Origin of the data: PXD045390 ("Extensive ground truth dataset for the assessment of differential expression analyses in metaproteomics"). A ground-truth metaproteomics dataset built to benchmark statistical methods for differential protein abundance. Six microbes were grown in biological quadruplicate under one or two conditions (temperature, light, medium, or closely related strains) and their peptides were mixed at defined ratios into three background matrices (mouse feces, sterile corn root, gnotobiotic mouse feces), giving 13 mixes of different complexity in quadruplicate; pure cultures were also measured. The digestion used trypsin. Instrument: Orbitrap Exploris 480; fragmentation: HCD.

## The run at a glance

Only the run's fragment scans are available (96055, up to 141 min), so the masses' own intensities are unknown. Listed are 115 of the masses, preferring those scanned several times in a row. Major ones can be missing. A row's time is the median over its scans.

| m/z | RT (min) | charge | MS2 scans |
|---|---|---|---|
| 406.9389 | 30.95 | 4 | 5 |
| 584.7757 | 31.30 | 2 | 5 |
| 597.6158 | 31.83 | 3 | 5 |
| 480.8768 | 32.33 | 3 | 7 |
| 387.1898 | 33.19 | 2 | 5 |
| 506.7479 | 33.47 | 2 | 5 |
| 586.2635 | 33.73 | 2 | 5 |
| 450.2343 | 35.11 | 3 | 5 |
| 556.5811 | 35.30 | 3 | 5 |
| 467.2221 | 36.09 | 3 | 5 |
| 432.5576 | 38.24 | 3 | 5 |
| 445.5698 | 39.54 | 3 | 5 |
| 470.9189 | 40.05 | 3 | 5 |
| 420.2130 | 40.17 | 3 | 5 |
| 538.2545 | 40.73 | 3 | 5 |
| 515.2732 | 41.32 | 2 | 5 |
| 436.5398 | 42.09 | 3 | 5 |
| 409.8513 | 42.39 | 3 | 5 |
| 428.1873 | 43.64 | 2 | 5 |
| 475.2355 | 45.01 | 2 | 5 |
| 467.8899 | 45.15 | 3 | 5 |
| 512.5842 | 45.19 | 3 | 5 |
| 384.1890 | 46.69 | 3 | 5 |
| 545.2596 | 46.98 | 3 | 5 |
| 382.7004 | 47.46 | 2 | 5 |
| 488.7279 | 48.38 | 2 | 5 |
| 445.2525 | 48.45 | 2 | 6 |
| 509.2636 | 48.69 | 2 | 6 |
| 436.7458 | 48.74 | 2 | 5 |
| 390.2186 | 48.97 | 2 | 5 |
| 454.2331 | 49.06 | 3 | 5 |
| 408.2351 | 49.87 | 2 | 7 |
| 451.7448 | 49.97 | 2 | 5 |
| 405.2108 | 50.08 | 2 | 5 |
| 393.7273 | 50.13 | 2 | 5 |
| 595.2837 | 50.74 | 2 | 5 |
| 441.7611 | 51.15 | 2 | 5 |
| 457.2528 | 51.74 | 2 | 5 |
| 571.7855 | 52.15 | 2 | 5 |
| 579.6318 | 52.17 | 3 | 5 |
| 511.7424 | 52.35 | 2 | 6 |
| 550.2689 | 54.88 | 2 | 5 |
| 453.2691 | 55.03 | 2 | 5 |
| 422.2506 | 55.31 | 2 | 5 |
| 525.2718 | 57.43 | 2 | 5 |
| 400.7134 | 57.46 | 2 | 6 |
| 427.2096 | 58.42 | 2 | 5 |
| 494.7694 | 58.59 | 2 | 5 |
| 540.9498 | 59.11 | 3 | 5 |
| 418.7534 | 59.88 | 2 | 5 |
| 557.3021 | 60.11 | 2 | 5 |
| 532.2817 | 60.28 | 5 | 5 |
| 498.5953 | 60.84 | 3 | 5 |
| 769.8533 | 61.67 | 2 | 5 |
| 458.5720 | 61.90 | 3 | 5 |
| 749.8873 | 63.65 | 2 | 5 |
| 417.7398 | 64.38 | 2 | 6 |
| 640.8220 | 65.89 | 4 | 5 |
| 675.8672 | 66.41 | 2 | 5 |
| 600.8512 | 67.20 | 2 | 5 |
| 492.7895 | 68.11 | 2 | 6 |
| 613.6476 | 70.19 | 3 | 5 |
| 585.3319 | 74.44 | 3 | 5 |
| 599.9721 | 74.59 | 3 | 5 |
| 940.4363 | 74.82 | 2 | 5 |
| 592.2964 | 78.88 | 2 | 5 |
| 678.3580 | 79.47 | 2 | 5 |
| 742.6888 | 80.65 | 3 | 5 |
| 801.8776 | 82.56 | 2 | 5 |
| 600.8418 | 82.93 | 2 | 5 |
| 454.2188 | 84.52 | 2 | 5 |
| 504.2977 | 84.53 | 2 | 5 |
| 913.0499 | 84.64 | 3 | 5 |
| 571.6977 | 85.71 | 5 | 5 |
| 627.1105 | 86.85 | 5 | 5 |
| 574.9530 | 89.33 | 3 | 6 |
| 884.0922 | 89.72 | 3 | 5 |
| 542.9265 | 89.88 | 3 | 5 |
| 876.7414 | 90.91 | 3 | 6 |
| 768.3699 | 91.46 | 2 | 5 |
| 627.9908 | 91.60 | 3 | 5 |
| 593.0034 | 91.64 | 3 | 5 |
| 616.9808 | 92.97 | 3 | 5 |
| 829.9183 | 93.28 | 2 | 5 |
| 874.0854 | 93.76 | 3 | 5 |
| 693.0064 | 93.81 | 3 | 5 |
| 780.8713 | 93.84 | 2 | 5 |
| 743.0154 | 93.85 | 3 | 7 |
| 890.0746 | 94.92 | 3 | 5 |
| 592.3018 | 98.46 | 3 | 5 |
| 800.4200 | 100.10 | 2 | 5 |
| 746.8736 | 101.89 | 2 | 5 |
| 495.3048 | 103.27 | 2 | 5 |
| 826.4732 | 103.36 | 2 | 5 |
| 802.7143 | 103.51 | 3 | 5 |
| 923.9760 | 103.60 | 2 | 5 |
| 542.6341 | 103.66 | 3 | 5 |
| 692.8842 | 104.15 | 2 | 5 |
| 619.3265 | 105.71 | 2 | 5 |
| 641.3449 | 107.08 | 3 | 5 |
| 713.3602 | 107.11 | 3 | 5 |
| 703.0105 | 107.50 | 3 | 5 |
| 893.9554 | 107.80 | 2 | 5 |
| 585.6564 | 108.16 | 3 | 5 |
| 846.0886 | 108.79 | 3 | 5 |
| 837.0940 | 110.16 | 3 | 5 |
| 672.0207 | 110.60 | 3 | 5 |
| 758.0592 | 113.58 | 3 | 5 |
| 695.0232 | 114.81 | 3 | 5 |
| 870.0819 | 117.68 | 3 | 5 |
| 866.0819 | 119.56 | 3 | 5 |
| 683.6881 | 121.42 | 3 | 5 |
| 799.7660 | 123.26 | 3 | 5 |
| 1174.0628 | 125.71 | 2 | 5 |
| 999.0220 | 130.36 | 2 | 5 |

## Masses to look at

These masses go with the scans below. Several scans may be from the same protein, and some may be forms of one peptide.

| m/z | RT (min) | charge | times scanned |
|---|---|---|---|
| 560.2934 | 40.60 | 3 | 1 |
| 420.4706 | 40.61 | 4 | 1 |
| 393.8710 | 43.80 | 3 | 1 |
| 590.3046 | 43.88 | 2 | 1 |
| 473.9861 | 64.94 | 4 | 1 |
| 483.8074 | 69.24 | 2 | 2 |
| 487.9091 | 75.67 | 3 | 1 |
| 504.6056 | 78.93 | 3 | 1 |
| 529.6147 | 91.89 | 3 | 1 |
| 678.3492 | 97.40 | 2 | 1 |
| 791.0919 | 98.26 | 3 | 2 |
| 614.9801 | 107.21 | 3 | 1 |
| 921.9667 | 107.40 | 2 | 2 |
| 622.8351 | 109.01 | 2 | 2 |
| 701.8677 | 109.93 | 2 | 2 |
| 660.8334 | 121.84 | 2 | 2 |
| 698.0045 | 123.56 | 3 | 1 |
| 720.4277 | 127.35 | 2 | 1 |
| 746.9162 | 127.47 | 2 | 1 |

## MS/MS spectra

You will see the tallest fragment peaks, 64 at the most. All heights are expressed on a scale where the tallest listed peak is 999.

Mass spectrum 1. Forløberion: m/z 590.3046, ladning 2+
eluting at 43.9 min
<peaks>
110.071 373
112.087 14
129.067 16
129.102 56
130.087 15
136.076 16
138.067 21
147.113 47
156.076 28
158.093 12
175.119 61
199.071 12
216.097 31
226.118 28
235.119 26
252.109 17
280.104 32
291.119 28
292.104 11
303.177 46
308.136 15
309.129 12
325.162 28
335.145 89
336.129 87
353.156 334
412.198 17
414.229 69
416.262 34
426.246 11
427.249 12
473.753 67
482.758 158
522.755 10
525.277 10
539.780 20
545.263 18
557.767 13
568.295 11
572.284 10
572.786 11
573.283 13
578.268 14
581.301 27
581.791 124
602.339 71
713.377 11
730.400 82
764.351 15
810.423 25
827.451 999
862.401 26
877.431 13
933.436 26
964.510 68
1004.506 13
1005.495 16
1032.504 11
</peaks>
Peptide candidates:
* TNHPQWIGAR 0.99
From: Adenylate/guanylate cyclase (cyaA11, Q1MBD7, Rhizobium johnstonii)
Explained peaks: {"y1": 175.119, "y3": 303.177, "y4": 416.262, "y5": 602.339, "y6": 730.400, "y7": 827.451, "y7(2+)": 414.229, "y8": 964.510, "y8(2+)": 482.758, "y9(2+)": 539.780, "b2": 216.097, "b3": 353.156, "b5": 578.268, "b6": 764.351, "b7": 877.431, "b9": 1005.495, "y1-NH3": 158.093, "y6-NH3": 713.377, "y7-NH3": 810.423, "b2-NH3": 199.071, "b3-H2O": 335.145, "b3-NH3": 336.129, "a3": 325.162, "precursor-H2O(2+)": 581.301, "precursor-NH3(2+)": 581.791, "internal GA": 129.067, "internal PQ": 226.118, "internal HP": 235.119, "internal NH": 252.109, "internal PQW": 412.198, "internal PQWI": 525.277, "H immonium": 110.071, "R-NH3 immonium": 112.087}

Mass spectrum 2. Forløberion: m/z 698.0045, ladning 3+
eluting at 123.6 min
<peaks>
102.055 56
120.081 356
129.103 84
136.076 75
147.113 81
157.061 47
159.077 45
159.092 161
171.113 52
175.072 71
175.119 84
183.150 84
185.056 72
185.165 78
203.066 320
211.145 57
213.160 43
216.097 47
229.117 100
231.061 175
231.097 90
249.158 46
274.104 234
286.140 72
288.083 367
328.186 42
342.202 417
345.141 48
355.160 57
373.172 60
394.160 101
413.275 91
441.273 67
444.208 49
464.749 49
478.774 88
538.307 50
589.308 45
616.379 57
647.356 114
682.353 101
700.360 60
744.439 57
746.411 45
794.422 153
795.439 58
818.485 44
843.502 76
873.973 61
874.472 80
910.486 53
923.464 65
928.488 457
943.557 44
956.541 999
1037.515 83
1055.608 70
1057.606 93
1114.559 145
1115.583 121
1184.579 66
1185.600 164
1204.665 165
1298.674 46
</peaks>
Peptide candidates:
* DDGLTEYIAWPLEHTFGK 0.90
From: Adenylate/guanylate cyclase (cyaA11, Q1MBD7, Rhizobium johnstonii)
Explained peaks: {"y1": 147.113, "y5": 589.308, "y8": 928.488, "y8(2+)": 464.749, "y9": 1114.559, "y10": 1185.600, "y11": 1298.674, "b2": 231.061, "b3": 288.083, "y1-H2O": 129.103, "y8-H2O": 910.486, "a2": 203.066, "internal DGL": 286.140, "internal TEY": 394.160, "E immonium": 102.055, "F immonium": 120.081, "Y immonium": 136.076, "W immonium": 159.092}
Likely co-fragmented peptide: GGTGGVLSAPIFNEFMQAAVK [z=3] - b3 216.097, y6 647.356, b9 700.360, y7 794.422, y8 923.464, y10 1184.579

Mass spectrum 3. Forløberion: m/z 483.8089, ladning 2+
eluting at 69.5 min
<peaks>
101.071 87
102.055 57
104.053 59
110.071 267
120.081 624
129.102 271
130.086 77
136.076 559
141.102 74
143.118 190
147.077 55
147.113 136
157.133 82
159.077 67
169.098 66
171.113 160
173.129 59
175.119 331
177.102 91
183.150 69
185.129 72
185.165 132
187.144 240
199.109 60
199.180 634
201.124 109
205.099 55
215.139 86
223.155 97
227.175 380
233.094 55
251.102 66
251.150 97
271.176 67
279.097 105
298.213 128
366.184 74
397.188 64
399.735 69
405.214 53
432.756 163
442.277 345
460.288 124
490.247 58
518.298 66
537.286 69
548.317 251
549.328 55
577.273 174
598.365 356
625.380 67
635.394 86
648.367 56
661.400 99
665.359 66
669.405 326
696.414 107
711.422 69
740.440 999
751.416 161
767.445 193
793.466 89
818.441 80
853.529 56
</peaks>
Peptide candidates:
* LLAAGVPVAR 0.99
From: Adenylate/guanylate cyclase (cyaA11, Q1MBD7, Rhizobium johnstonii)
Explained peaks: {"y1": 175.119, "y4": 442.277, "y5(2+)": 271.176, "y6": 598.365, "y7": 669.405, "y8": 740.440, "y9": 853.529, "b2": 227.175, "b3": 298.213, "a2": 199.180}

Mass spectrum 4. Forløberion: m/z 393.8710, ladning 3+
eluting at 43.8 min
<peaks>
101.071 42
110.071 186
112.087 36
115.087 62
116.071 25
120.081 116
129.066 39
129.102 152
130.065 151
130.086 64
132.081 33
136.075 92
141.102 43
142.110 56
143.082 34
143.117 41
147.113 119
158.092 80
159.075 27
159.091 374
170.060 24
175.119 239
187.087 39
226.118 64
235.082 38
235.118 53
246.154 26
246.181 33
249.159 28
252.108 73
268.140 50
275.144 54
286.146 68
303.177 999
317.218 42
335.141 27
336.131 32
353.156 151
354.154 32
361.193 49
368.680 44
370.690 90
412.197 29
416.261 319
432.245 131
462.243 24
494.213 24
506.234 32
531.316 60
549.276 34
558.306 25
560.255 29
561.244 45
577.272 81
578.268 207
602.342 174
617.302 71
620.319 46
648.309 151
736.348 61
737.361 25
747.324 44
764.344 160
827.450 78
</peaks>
The same neutral mass as scan 1, at another charge and at about the same time. The peaks in common include that scan's b3, b5, b6, y1, y3, y4, y5 and y7.
Peptide candidates:
* TNHPQWIGAR 0.99
From: Adenylate/guanylate cyclase (cyaA11, Q1MBD7, Rhizobium johnstonii)
Explained peaks: {"y1": 175.119, "y2": 246.154, "y3": 303.177, "y4": 416.261, "y5": 602.342, "y7": 827.450, "b3": 353.156, "b5": 578.268, "b6": 764.344, "y1-NH3": 158.092, "y3-NH3": 286.146, "b3-NH3": 336.131, "b5-H2O": 560.255, "b5-NH3": 561.244, "b6-NH3": 747.324, "a6": 736.348, "internal GA": 129.066, "internal PQ": 226.118, "internal HP": 235.118, "internal NH": 252.108, "internal PQW": 412.197, "Q immonium": 101.071, "H immonium": 110.071, "R-NH3 immonium": 112.087, "W immonium": 159.091}

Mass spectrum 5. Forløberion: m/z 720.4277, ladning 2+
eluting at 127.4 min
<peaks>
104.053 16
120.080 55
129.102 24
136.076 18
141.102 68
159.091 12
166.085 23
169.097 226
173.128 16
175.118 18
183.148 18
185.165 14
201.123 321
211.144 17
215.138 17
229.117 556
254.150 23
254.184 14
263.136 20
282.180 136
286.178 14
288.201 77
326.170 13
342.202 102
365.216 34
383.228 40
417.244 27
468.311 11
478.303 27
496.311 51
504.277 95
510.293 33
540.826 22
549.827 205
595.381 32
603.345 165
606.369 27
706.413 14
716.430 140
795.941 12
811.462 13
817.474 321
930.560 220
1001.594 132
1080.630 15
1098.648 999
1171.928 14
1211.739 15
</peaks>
Peptide candidates:
* DLLPALTLVSEIR 0.99
From: Adenylate/guanylate cyclase (cyaA11, Q1MBD7, Rhizobium johnstonii)
Explained peaks: {"y1": 175.118, "y2": 288.201, "y3": 417.244, "y4": 504.277, "y5": 603.345, "y6": 716.430, "y7": 817.474, "y8": 930.560, "y9": 1001.594, "y10": 1098.648, "y10(2+)": 549.827, "y11": 1211.739, "y11(2+)": 606.369, "b2": 229.117, "b3": 342.202, "b5": 510.293, "y10-H2O": 1080.630, "y10-H2O(2+)": 540.826, "b7-H2O": 706.413, "a2": 201.123, "internal PA-CO": 141.102, "internal PA": 169.097, "internal LP-CO": 183.148, "internal LP": 211.144, "internal LT": 215.138, "internal LPA": 282.180, "internal PALT": 383.228, "internal PALTL": 496.311, "internal PALTLV": 595.381}

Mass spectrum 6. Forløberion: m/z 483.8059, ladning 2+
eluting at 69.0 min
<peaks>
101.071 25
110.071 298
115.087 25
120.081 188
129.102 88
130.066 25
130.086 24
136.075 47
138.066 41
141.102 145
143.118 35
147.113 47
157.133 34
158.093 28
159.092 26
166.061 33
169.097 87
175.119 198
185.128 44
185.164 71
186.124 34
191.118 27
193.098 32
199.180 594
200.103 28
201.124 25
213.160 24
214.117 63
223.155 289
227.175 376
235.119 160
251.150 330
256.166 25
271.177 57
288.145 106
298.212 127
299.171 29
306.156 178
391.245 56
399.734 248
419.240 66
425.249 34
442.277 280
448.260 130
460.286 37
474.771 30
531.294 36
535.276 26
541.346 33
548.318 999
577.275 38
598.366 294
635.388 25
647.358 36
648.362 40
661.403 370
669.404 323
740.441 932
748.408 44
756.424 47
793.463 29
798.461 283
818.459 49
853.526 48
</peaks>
The same precursor as scan 3 and at about the same time. Recurring here: that scan's b3, y1, y4, y5(2+), y6, y7, y8 and y9.
Peptide candidates:
* LLAAGVPVAR 0.99
From: Adenylate/guanylate cyclase (cyaA11, Q1MBD7, Rhizobium johnstonii)
Explained peaks: {"y1": 175.119, "y4": 442.277, "y5": 541.346, "y5(2+)": 271.177, "y6": 598.366, "y7": 669.404, "y8": 740.441, "y9": 853.526, "b2": 227.175, "b3": 298.212, "y1-NH3": 158.093, "y4-NH3": 425.249, "a2": 199.180, "internal AAG": 200.103, "internal LAA": 256.166, "internal AAGV": 299.171}

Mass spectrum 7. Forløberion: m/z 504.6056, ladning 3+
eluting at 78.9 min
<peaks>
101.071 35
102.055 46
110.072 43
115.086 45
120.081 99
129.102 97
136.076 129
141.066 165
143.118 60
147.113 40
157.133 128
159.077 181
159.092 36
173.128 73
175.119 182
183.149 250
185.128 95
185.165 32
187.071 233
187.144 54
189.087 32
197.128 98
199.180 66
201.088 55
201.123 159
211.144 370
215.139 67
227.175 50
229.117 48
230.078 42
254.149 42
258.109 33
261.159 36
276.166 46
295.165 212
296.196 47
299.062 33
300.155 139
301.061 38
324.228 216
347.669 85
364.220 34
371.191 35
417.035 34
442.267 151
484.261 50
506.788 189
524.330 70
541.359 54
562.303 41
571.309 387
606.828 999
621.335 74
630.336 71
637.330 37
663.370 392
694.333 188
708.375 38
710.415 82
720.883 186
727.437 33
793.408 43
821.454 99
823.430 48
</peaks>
Peptide candidates:
* ADIAEEGVWPIRR 0.99
From: Adenylate/guanylate cyclase (cyaA11, Q1MBD7, Rhizobium johnstonii)
Explained peaks: {"y1": 175.119, "y4": 541.359, "y5": 727.437, "y5(2+)": 364.220, "y7(2+)": 442.267, "y8(2+)": 506.788, "y9(2+)": 571.309, "y10(2+)": 606.828, "y11(2+)": 663.370, "y12(2+)": 720.883, "b2": 187.071, "b3": 300.155, "b4": 371.191, "y4-NH3": 524.330, "y5-NH3": 710.415, "y9-H2O(2+)": 562.303, "a2": 159.077, "internal IA-CO": 157.133, "internal PI-CO": 183.149, "internal IA": 185.128, "internal AE": 201.088, "internal DI-CO": 201.123, "internal PI": 211.144, "internal DI": 229.117, "E immonium": 102.055, "W immonium": 159.092}

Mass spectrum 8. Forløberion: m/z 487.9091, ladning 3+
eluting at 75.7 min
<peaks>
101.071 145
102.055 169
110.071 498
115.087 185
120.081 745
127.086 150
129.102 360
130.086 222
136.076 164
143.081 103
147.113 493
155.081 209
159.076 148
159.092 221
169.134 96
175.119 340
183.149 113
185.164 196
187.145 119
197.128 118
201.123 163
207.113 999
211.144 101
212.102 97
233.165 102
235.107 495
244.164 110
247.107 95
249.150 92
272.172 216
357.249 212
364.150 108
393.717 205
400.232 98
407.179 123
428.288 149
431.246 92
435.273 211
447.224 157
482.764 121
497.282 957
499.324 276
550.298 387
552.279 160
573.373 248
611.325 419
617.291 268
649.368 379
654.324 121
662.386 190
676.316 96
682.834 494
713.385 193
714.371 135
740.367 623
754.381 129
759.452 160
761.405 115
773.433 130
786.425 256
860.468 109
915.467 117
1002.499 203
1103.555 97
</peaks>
Peptide candidates:
* PGGFTSEHVDFLR 0.99
From: Adenylate/guanylate cyclase (cyaA11, Q1MBD7, Rhizobium johnstonii)
Explained peaks: {"y1": 175.119, "y3": 435.273, "y4": 550.298, "y5": 649.368, "y6": 786.425, "y6(2+)": 393.717, "y7": 915.467, "y8": 1002.499, "y9": 1103.555, "y9(2+)": 552.279, "y11(2+)": 654.324, "y12(2+)": 682.834, "b2": 155.081, "b3": 212.102, "b8(2+)": 407.179, "y10-NH3(2+)": 617.291, "a2": 127.086, "E immonium": 102.055, "H immonium": 110.071, "F immonium": 120.081}

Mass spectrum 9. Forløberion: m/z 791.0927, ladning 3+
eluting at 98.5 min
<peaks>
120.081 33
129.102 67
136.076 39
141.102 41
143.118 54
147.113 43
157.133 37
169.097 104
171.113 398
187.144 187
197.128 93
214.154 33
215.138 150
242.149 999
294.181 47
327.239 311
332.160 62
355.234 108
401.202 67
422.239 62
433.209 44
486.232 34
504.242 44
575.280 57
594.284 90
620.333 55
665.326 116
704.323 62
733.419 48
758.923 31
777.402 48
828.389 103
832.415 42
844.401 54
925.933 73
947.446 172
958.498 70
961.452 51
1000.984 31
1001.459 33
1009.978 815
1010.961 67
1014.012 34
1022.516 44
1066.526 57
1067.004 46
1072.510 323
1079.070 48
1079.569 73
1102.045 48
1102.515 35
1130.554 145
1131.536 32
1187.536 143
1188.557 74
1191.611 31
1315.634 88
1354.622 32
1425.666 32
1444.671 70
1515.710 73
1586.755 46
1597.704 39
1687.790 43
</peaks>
Peptide candidates:
* TLLQTYVGPHASEQILSGVTTR 0.60
From: Adenylate/guanylate cyclase (cyaA11, Q1MBD7, Rhizobium johnstonii), if the peptide is right
Explained peaks: {"y6": 620.333, "y7": 733.419, "y18(2+)": 958.498, "y19(2+)": 1022.516, "y20(2+)": 1079.070, "b2": 215.138, "y19-NH3(2+)": 1014.012, "b2-H2O": 197.128, "a2": 187.144, "Y immonium": 136.076, "y20(2+) isotope": 1079.569}
Likely co-fragmented peptide: IGALPAYTAAEKDPFYAGDQFK [z=3] - y1 147.113, b2 171.113, b3 242.149, y2 294.181, b4 355.234, y3 422.239, y5 594.284, y6 665.326, y7 828.389, y9 1072.510, y10 1187.536, y11 1315.634, y12 1444.671, y13 1515.710, y14 1586.755, y15 1687.790

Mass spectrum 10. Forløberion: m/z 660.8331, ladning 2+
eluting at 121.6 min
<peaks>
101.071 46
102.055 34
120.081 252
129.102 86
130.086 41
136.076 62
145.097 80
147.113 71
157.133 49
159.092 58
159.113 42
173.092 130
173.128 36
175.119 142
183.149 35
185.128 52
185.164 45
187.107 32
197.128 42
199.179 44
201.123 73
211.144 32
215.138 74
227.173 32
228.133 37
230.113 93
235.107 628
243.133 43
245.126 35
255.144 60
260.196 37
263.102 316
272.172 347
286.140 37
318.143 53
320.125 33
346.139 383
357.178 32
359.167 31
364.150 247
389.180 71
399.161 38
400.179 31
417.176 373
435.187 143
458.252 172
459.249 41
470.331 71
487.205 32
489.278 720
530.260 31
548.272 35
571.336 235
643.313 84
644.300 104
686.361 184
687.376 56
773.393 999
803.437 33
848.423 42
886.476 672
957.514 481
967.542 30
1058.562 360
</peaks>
Peptide candidates:
* DFTAISDLWPR 0.99
From: Adenylate/guanylate cyclase (cyaA11, Q1MBD7, Rhizobium johnstonii)
Explained peaks: {"y1": 175.119, "y2": 272.172, "y3": 458.252, "y4": 571.336, "y5": 686.361, "y6": 773.393, "y7": 886.476, "y8": 957.514, "y9": 1058.562, "b2": 263.102, "b3": 364.150, "b4": 435.187, "b5": 548.272, "y2-NH3": 255.144, "b3-H2O": 346.139, "b4-H2O": 417.176, "b5-H2O": 530.260, "a2": 235.107, "internal TA-CO": 145.097, "internal AI-CO": 157.133, "internal TA": 173.092, "internal IS-CO": 173.128, "internal AI": 185.128, "internal IS": 201.123, "F immonium": 120.081, "W immonium": 159.092}

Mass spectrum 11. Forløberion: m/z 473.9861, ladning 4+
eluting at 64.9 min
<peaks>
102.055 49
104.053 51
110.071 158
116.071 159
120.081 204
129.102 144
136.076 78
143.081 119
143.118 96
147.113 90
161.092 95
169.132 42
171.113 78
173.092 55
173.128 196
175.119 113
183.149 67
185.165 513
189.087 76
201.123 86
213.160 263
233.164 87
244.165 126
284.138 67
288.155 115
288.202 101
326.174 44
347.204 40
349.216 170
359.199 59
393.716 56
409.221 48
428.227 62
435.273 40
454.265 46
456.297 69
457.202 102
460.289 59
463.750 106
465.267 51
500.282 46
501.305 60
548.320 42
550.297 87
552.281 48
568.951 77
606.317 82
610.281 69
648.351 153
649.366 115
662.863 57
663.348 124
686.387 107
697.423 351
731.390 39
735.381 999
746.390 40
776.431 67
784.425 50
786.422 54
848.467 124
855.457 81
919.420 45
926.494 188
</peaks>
Relative to scan 8, this peptide measures about 431.21 Da heavier. The peaks in common include scan 8's y1, y3, y4, y5, y6, y6(2+) and y9(2+).
Peptide candidates:
* STSRPGGFTSEHVDFLR 0.95
From: Adenylate/guanylate cyclase (cyaA11, Q1MBD7, Rhizobium johnstonii)
Explained peaks: {"y1": 175.119, "y2": 288.202, "y3": 435.273, "y4": 550.297, "y5": 649.366, "y6": 786.422, "y6(2+)": 393.716, "y9(2+)": 552.281, "y15(3+)": 568.951, "b2": 189.087, "a2": 161.092, "E immonium": 102.055, "H immonium": 110.071, "F immonium": 120.081}

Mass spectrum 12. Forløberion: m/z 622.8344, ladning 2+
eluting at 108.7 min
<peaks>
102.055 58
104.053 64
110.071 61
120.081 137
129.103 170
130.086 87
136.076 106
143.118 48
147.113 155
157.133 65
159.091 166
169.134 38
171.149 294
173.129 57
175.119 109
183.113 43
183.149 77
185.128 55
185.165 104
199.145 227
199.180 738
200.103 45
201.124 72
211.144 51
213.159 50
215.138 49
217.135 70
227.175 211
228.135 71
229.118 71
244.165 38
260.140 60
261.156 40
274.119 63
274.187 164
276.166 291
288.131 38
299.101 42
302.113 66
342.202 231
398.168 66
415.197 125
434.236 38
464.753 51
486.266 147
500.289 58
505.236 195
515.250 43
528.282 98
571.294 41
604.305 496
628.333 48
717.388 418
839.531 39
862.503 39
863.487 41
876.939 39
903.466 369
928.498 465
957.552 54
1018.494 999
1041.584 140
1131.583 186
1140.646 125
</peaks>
Peptide candidates:
* ILDWLVNDTR 0.99
From: Adenylate/guanylate cyclase (cyaA11, Q1MBD7, Rhizobium johnstonii)
Explained peaks: {"y1": 175.119, "y2": 276.166, "y4": 505.236, "y5": 604.305, "y6": 717.388, "y7": 903.466, "y8": 1018.494, "y9": 1131.583, "b2": 227.175, "b3": 342.202, "b4": 528.282, "a2": 199.180, "a4": 500.289, "internal LV-CO": 185.165, "internal LD-CO": 201.124, "internal LV": 213.159, "internal LD": 229.118, "internal DW-CO": 274.119, "internal DW": 302.113, "internal LDW": 415.197, "W immonium": 159.091}
Likely co-fragmented peptide: VVLDGGSVVLPIFHSTAR [z=3] - b2 199.145, y4 434.236, y5 571.294, b7 628.333, y8 928.498, y9 1041.584, y10 1140.646

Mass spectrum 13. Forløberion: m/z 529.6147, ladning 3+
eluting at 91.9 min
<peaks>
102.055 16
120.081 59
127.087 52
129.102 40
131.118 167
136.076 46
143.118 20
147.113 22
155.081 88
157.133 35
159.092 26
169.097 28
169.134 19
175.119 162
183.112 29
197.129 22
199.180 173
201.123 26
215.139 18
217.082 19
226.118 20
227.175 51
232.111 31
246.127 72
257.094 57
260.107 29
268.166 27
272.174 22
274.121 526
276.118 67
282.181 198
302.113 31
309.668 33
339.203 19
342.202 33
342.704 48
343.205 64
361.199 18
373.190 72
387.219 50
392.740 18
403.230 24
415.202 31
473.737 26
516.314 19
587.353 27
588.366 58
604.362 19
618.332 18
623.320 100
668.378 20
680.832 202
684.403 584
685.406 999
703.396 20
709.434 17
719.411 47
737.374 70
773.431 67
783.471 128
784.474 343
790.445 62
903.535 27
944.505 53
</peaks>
Against scan 12, the neutral mass is about 342.17 Da heavier. Shared peaks include that scan's b2, b3 and y1. Moved by the same mass: that scan's y2 to 618.332 (y5 here).
Peptide candidates:
* ILDWLVNDTRGER 0.99
From: Adenylate/guanylate cyclase (cyaA11, Q1MBD7, Rhizobium johnstonii)
Explained peaks: {"y1": 175.119, "y5": 618.332, "y5(2+)": 309.668, "y8(2+)": 473.737, "y10(2+)": 623.320, "y11(2+)": 680.832, "y12(2+)": 737.374, "b2": 227.175, "b3": 342.202, "y7-H2O(2+)": 415.202, "a2": 199.180, "E immonium": 102.055, "W immonium": 159.092}
Likely co-fragmented peptide: LC[+57.0215]VPAILDR [z=2] - b2 274.121, b3 373.190, y3 403.230, y4 516.314, y5 587.353, y6 684.403, y7 783.471

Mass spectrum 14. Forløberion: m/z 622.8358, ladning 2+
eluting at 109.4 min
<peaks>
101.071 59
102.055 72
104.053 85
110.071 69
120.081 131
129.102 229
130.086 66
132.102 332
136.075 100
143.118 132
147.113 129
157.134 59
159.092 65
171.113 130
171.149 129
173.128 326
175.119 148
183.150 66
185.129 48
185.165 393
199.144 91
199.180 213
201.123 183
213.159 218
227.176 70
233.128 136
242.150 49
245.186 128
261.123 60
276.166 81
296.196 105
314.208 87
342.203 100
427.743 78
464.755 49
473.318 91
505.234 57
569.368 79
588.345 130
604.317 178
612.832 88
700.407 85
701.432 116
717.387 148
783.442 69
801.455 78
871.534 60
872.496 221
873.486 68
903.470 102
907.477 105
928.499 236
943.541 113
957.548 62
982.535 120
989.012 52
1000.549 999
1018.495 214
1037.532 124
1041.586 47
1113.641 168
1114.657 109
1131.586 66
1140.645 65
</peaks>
The same precursor as scan 12. Recurring here: scan 12's y1, y2, y4, y5, y6, y7, y8 and y9.
Peptide candidates:
* ILDWLVNDTR 0.99
From: Adenylate/guanylate cyclase (cyaA11, Q1MBD7, Rhizobium johnstonii)
Explained peaks: {"y1": 175.119, "y2": 276.166, "y4": 505.234, "y5": 604.317, "y6": 717.387, "y7": 903.470, "y8": 1018.495, "y9": 1131.586, "b2": 227.176, "b3": 342.203, "a2": 199.180, "a3": 314.208, "W immonium": 159.092}
Likely co-fragmented peptide: KVVELMTAAGLI [z=2] - y1 132.102, y2 245.186, b5 569.368, b6 700.407, b7 801.455, b8 872.496, b10 1000.549, b11 1113.641

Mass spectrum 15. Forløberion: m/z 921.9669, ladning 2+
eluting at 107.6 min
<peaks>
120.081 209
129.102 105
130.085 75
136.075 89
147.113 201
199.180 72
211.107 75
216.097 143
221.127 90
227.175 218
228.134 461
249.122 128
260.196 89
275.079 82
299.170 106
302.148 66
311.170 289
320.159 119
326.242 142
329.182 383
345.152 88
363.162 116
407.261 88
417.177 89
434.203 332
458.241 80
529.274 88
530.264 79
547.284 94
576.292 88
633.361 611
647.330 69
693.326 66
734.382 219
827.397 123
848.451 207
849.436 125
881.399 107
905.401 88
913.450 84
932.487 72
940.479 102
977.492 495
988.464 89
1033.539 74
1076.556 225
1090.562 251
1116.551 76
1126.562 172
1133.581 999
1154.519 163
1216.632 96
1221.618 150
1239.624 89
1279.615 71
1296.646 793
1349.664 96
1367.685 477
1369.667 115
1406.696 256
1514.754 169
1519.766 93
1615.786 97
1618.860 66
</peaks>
Peptide candidates:
* INTFAYGVENTPEFLK 0.99
From: Adenylate/guanylate cyclase (cyaA11, Q1MBD7, Rhizobium johnstonii)
Explained peaks: {"y1": 147.113, "y2": 260.196, "y3": 407.261, "y5": 633.361, "y7": 848.451, "y8": 977.492, "y9": 1076.556, "y10": 1133.581, "y11": 1296.646, "y12": 1367.685, "y13": 1514.754, "y14": 1615.786, "b2": 228.134, "b3": 329.182, "b5": 547.284, "y1-H2O": 129.102, "y1-NH3": 130.085, "y10-NH3": 1116.551, "y11-NH3": 1279.615, "y12-H2O": 1349.664, "b2-NH3": 211.107, "b3-H2O": 311.170, "b4-H2O": 458.241, "b5-H2O": 529.274, "b5-NH3": 530.264, "b6-NH3": 693.326, "precursor-NH3(2+)": 913.450, "internal NT": 216.097, "internal TF-CO": 221.127, "internal TF": 249.122, "internal TFA-H2O": 302.148, "internal TFA": 320.159, "internal NTFA": 434.203, "F immonium": 120.081, "Y immonium": 136.075}

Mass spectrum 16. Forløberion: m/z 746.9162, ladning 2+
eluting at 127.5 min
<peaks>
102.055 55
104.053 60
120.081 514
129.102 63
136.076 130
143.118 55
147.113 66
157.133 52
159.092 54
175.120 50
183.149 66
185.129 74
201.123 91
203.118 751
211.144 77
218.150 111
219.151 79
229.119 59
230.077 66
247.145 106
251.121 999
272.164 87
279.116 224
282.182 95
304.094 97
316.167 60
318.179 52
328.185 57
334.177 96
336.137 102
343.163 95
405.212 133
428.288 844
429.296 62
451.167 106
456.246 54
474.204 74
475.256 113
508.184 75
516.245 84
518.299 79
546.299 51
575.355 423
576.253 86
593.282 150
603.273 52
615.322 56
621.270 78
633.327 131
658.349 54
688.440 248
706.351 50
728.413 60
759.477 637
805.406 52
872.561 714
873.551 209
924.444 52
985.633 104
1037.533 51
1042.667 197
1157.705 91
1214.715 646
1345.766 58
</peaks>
Peptide candidates:
* FMGDGLLAIFPLAK 0.99
From: Adenylate/guanylate cyclase (cyaA11, Q1MBD7, Rhizobium johnstonii)
Explained peaks: {"y1": 147.113, "y2": 218.150, "y4": 428.288, "y5": 575.355, "y6": 688.440, "y7": 759.477, "y8": 872.561, "y10": 1042.667, "y11": 1157.705, "y12": 1214.715, "y13": 1345.766, "b2": 279.116, "b3": 336.137, "b4": 451.167, "b5": 508.184, "b6": 621.270, "y1-H2O": 129.102, "y2-NH3": 201.123, "a2": 251.121, "internal LA-CO": 157.133, "internal PL-CO": 183.149, "internal LA": 185.129, "internal PL": 211.144, "internal GDG": 230.077, "internal PLA": 282.182, "internal MGD": 304.094, "internal GDGL": 343.163, "M immonium": 104.053, "F immonium": 120.081}

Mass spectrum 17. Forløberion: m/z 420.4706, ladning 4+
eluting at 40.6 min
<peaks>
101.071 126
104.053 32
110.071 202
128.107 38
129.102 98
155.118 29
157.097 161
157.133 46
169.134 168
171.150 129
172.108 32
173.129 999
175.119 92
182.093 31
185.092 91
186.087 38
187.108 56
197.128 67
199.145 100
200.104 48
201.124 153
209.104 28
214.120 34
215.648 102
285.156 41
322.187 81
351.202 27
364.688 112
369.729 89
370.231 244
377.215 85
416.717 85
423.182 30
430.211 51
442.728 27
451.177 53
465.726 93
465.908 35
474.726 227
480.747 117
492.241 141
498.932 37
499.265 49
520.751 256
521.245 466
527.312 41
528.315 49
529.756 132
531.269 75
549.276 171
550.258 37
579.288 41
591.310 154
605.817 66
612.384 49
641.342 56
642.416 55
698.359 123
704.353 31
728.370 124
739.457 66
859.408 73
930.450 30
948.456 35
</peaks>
Peptide candidates:
* SPVNAIHQGSEEVRR 0.99
From: Adenylate/guanylate cyclase (cyaA11, Q1MBD7, Rhizobium johnstonii)
Explained peaks: {"y1": 175.119, "y3(2+)": 215.648, "y7(2+)": 416.717, "y8(2+)": 480.747, "y9(2+)": 549.276, "y10(2+)": 605.817, "y11(2+)": 641.342, "y12(2+)": 698.359, "y12(3+)": 465.908, "y13(3+)": 498.932, "b2": 185.092, "a2": 157.097, "internal VNA": 285.156, "internal AIH": 322.187, "Q immonium": 101.071, "H immonium": 110.071, "y13(3+) isotope": 499.265}
Likely co-fragmented peptide: TVQAMHVDTTR [z=3] - b2 201.124, y3 377.215, y4 492.241, y5 591.310, y6 728.370, y7 859.408, y8 930.450

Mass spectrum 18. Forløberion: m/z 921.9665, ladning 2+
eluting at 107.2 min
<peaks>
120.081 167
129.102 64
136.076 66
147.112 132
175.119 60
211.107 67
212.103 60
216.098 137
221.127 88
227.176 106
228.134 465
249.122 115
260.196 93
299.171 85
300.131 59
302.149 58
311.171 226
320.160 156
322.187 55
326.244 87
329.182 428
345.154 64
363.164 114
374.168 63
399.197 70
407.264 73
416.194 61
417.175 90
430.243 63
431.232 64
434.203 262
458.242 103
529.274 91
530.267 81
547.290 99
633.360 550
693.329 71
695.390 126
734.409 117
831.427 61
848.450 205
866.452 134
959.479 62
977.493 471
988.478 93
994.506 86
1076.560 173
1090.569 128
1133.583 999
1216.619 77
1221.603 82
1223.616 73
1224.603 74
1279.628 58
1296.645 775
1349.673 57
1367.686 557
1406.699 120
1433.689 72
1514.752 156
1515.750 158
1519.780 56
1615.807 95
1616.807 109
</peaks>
Same precursor as scan 15 and at about the same time. Shared peaks include that scan's y7, y8, y9, y10, y11, y12, y13 and y14.
Peptide candidates:
* INTFAYGVENTPEFLK 0.99
From: Adenylate/guanylate cyclase (cyaA11, Q1MBD7, Rhizobium johnstonii)
Explained peaks: {"y1": 147.112, "y2": 260.196, "y3": 407.264, "y5": 633.360, "y6": 734.409, "y7": 848.450, "y8": 977.493, "y9": 1076.560, "y10": 1133.583, "y11": 1296.645, "y12": 1367.686, "y13": 1514.752, "y14": 1615.807, "b2": 228.134, "b3": 329.182, "b5": 547.290, "y1-H2O": 129.102, "y7-NH3": 831.427, "y8-H2O": 959.479, "y11-NH3": 1279.628, "y12-H2O": 1349.673, "b2-NH3": 211.107, "b3-H2O": 311.171, "b4-H2O": 458.242, "b5-H2O": 529.274, "b6-NH3": 693.329, "internal NT": 216.098, "internal TF-CO": 221.127, "internal TF": 249.122, "internal TFA-H2O": 302.149, "internal TFA": 320.160, "internal NTF-H2O": 345.154, "internal NTF": 363.164, "internal PEF": 374.168, "internal NTFA": 434.203, "F immonium": 120.081, "Y immonium": 136.076, "y13 isotope": 1515.750, "y14 isotope": 1616.807}

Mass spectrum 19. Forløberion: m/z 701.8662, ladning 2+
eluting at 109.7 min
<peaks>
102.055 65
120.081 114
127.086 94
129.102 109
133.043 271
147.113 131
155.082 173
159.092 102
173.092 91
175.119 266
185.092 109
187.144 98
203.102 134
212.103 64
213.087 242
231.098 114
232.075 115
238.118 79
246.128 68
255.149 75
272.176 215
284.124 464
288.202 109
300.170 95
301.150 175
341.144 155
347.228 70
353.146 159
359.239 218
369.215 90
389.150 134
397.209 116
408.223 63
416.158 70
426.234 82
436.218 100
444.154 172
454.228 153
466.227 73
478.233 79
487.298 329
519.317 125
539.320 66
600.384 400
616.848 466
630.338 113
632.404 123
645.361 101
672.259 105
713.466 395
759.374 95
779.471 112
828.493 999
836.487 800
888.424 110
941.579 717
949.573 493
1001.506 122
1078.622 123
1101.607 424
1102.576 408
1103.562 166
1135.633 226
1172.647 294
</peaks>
Peptide candidates:
* ETAC[+57.0215]LDLLQAIR 0.90
From: Adenylate/guanylate cyclase (cyaA11, Q1MBD7, Rhizobium johnstonii)
Explained peaks: {"y1": 175.119, "y2": 288.202, "y3": 359.239, "y4": 487.298, "y5": 600.384, "y6": 713.466, "y7": 828.493, "y8": 941.579, "y9": 1101.607, "y10": 1172.647, "b2": 231.098, "b2-H2O": 213.087, "b3-H2O": 284.124, "b4-H2O": 444.154, "b6-H2O": 672.259, "a1": 102.055, "a2": 203.102, "internal TA-H2O": 155.082, "internal TA": 173.092, "internal AC[+57.0215]": 232.075, "internal C[+57.0215]LD": 389.150, "C(cam) immonium": 133.043}
Likely co-fragmented peptide: LGPGEIGFITASIK [z=2] - y1 147.113, y3 347.228, b5 454.228, y5 519.317, y8 836.487, y9 949.573, y11 1135.633

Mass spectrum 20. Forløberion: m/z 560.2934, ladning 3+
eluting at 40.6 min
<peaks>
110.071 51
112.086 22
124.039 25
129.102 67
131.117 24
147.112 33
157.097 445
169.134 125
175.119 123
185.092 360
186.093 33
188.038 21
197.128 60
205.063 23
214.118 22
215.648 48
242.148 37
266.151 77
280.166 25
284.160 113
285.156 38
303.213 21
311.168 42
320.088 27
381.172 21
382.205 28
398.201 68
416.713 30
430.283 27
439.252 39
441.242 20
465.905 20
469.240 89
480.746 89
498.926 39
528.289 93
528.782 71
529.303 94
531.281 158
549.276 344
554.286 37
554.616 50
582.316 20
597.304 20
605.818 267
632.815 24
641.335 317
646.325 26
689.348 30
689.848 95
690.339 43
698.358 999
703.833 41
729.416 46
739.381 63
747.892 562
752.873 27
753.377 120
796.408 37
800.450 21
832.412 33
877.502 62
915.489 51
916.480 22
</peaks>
The same neutral mass as scan 17, in a different charge state and at about the same time. Shared peaks include scan 17's y3(2+), y7(2+), y8(2+), y9(2+), y10(2+), y11(2+), y12(2+) and y12(3+).
Peptide candidates:
* SPVNAIHQGSEEVRR 0.99
From: Adenylate/guanylate cyclase (cyaA11, Q1MBD7, Rhizobium johnstonii)
Explained peaks: {"y1": 175.119, "y3(2+)": 215.648, "y4(2+)": 280.166, "y7(2+)": 416.713, "y8(2+)": 480.746, "y9(2+)": 549.276, "y10(2+)": 605.818, "y11(2+)": 641.335, "y12(2+)": 698.358, "y12(3+)": 465.905, "y13(2+)": 747.892, "y14(3+)": 531.281, "b2": 185.092, "b3": 284.160, "b4": 398.201, "b5": 469.240, "b14(2+)": 752.873, "y10-NH3(2+)": 597.304, "y12-H2O(2+)": 689.348, "y12-NH3(2+)": 689.848, "y13-NH3(2+)": 739.381, "b3-H2O": 266.151, "b4-NH3": 381.172, "a2": 157.097, "a5": 441.242, "precursor-H2O(3+)": 554.286, "precursor-NH3(3+)": 554.616, "internal PV-CO": 169.134, "internal PV": 197.128, "internal VN": 214.118, "internal VNA": 285.156, "H immonium": 110.071, "R-NH3 immonium": 112.086}

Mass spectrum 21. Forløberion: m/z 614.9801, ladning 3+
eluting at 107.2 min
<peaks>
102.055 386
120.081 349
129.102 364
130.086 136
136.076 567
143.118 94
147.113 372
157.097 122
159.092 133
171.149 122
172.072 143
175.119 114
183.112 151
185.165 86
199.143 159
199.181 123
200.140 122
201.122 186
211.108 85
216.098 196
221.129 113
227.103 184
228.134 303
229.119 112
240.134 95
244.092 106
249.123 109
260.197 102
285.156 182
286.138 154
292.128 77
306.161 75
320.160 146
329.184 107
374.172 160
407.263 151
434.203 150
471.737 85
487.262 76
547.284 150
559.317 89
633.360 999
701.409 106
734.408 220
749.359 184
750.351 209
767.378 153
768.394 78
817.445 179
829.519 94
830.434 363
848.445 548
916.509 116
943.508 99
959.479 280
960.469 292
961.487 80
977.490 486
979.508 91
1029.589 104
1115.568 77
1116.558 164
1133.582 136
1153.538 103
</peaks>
The same neutral mass as scan 18, at another charge and at about the same time. The peaks in common include that scan's y1, y2, y3, y5, y6, y7, y8 and y10.
Peptide candidates:
* INTFAYGVENTPEFLK 0.99
From: Adenylate/guanylate cyclase (cyaA11, Q1MBD7, Rhizobium johnstonii)
Explained peaks: {"y1": 147.113, "y2": 260.197, "y3": 407.263, "y5": 633.360, "y6": 734.408, "y7": 848.445, "y8": 977.490, "y10": 1133.582, "b2": 228.134, "b3": 329.184, "b5": 547.284, "b7": 767.378, "y1-H2O": 129.102, "y1-NH3": 130.086, "y7-H2O": 830.434, "y8-H2O": 959.479, "y8-NH3": 960.469, "y10-H2O": 1115.568, "y10-NH3": 1116.558, "b2-NH3": 211.108, "b7-H2O": 749.359, "b7-NH3": 750.351, "a2": 200.140, "internal GV": 157.097, "internal VE-CO": 201.122, "internal NT": 216.098, "internal TF-CO": 221.129, "internal PE": 227.103, "internal VE": 229.119, "internal EN": 244.092, "internal TF": 249.123, "internal GVE": 286.138, "internal AYG": 292.128, "internal TFA": 320.160, "internal PEF": 374.172, "internal NTFA": 434.203, "E immonium": 102.055, "F immonium": 120.081, "Y immonium": 136.076}

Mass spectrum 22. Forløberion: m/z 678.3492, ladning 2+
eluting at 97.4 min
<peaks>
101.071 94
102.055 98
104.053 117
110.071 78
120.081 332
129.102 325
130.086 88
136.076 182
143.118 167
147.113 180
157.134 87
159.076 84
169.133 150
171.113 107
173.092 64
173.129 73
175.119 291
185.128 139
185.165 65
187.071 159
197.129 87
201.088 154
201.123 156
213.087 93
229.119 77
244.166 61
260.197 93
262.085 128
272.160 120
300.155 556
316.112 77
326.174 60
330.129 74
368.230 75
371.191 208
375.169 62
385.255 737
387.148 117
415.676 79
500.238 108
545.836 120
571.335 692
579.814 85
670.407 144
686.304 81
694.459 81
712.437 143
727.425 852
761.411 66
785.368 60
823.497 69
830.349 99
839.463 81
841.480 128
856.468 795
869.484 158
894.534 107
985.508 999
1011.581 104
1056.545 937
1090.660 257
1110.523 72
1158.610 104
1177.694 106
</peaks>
Against scan 7, the neutral mass is about 156.11 Da lighter. Recurring here: scan 7's b2, b3, b4 and y1. Shifted by that mass: that scan's y4 to 385.255 (y3 here), y5 to 571.335 (y4 here).
Peptide candidates:
* ADIAEEGVWPIR 0.99
From: Adenylate/guanylate cyclase (cyaA11, Q1MBD7, Rhizobium johnstonii)
Explained peaks: {"y1": 175.119, "y3": 385.255, "y4": 571.335, "y5": 670.407, "y6": 727.425, "y7": 856.468, "y8": 985.508, "y9": 1056.545, "b2": 187.071, "b3": 300.155, "b4": 371.191, "b5": 500.238, "b7": 686.304, "b8": 785.368, "y3-NH3": 368.230, "a2": 159.076, "a3": 272.160, "internal IA-CO": 157.134, "internal AE-CO": 173.092, "internal IA": 185.128, "internal AE": 201.088, "internal DI-CO": 201.123, "internal DI": 229.119, "internal EEG": 316.112, "internal AEE": 330.129, "internal AEEG": 387.148, "E immonium": 102.055}

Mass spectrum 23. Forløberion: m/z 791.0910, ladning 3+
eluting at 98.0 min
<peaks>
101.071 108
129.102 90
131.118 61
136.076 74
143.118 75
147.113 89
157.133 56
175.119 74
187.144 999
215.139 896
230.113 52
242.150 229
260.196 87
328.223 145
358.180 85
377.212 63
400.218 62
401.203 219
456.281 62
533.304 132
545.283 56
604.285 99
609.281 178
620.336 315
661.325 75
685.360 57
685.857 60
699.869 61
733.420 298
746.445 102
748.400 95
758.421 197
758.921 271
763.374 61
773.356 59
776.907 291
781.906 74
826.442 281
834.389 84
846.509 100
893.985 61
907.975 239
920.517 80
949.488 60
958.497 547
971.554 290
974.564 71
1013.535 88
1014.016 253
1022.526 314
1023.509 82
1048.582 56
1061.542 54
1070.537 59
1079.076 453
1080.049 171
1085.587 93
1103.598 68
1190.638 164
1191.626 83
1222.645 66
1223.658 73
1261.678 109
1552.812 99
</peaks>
Peptide candidates:
* TLLQTYVGPHASEQILSGVTTR 0.99
From: Adenylate/guanylate cyclase (cyaA11, Q1MBD7, Rhizobium johnstonii)
Explained peaks: {"y1": 175.119, "y3": 377.212, "y5": 533.304, "y6": 620.336, "y7": 733.420, "y8": 846.509, "y9": 974.564, "y10": 1103.598, "y11": 1190.638, "y12": 1261.678, "y13(2+)": 699.869, "y14(2+)": 748.400, "y15": 1552.812, "y15(2+)": 776.907, "y16(2+)": 826.442, "y17(2+)": 907.975, "y18(2+)": 958.497, "y19(2+)": 1022.526, "y20(2+)": 1079.076, "b2": 215.139, "b3": 328.223, "b4": 456.281, "y10-H2O": 1085.587, "y18-H2O(2+)": 949.488, "y19-NH3(2+)": 1014.016, "a2": 187.144, "internal QT": 230.113, "internal LQ": 242.150, "Q immonium": 101.071, "Y immonium": 136.076}

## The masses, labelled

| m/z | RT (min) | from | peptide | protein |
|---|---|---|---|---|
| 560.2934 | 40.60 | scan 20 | SPVNAIHQGSEEVRR | cyaA11 |
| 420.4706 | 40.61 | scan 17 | SPVNAIHQGSEEVRR | cyaA11 |
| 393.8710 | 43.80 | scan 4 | TNHPQWIGAR | cyaA11 |
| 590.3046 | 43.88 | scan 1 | TNHPQWIGAR | cyaA11 |
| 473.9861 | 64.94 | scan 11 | STSRPGGFTSEHVDFLR | cyaA11 |
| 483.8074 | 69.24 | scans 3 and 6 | LLAAGVPVAR | cyaA11 |
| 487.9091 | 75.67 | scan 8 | PGGFTSEHVDFLR | cyaA11 |
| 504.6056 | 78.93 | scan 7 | ADIAEEGVWPIRR | cyaA11 |
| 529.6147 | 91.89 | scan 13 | ILDWLVNDTRGER | cyaA11 |
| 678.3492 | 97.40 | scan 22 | ADIAEEGVWPIR | cyaA11 |
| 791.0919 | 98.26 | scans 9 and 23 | TLLQTYVGPHASEQILSGVTTR | cyaA11 |
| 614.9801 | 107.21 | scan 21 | INTFAYGVENTPEFLK | cyaA11 |
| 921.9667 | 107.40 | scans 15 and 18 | INTFAYGVENTPEFLK | cyaA11 |
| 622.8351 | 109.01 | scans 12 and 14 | ILDWLVNDTR | cyaA11 |
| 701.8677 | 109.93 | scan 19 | ETAC[+57.0215]LDLLQAIR | cyaA11 |
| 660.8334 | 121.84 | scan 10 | DFTAISDLWPR | cyaA11 |
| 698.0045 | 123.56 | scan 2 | DDGLTEYIAWPLEHTFGK | cyaA11 |
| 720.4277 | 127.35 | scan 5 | DLLPALTLVSEIR | cyaA11 |
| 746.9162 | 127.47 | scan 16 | FMGDGLLAIFPLAK | cyaA11 |

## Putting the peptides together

- Scans 1, 2, 3, 4, 5, 6, 7, 8, 10, 11, 12, 13, 14, 15, 16, 17, 18, 19, 20, 21, 22 and 23: 16 peptides of Adenylate/guanylate cyclase (cyaA11, Q1MBD7, Rhizobium johnstonii). These scans cover residues 9-21, 24-36, 49-58, 65-74, 86-116, 135-152, 159-188, 196-217, 234-244 and 272-297 of its 408 residues. Scan 9 may belong here too.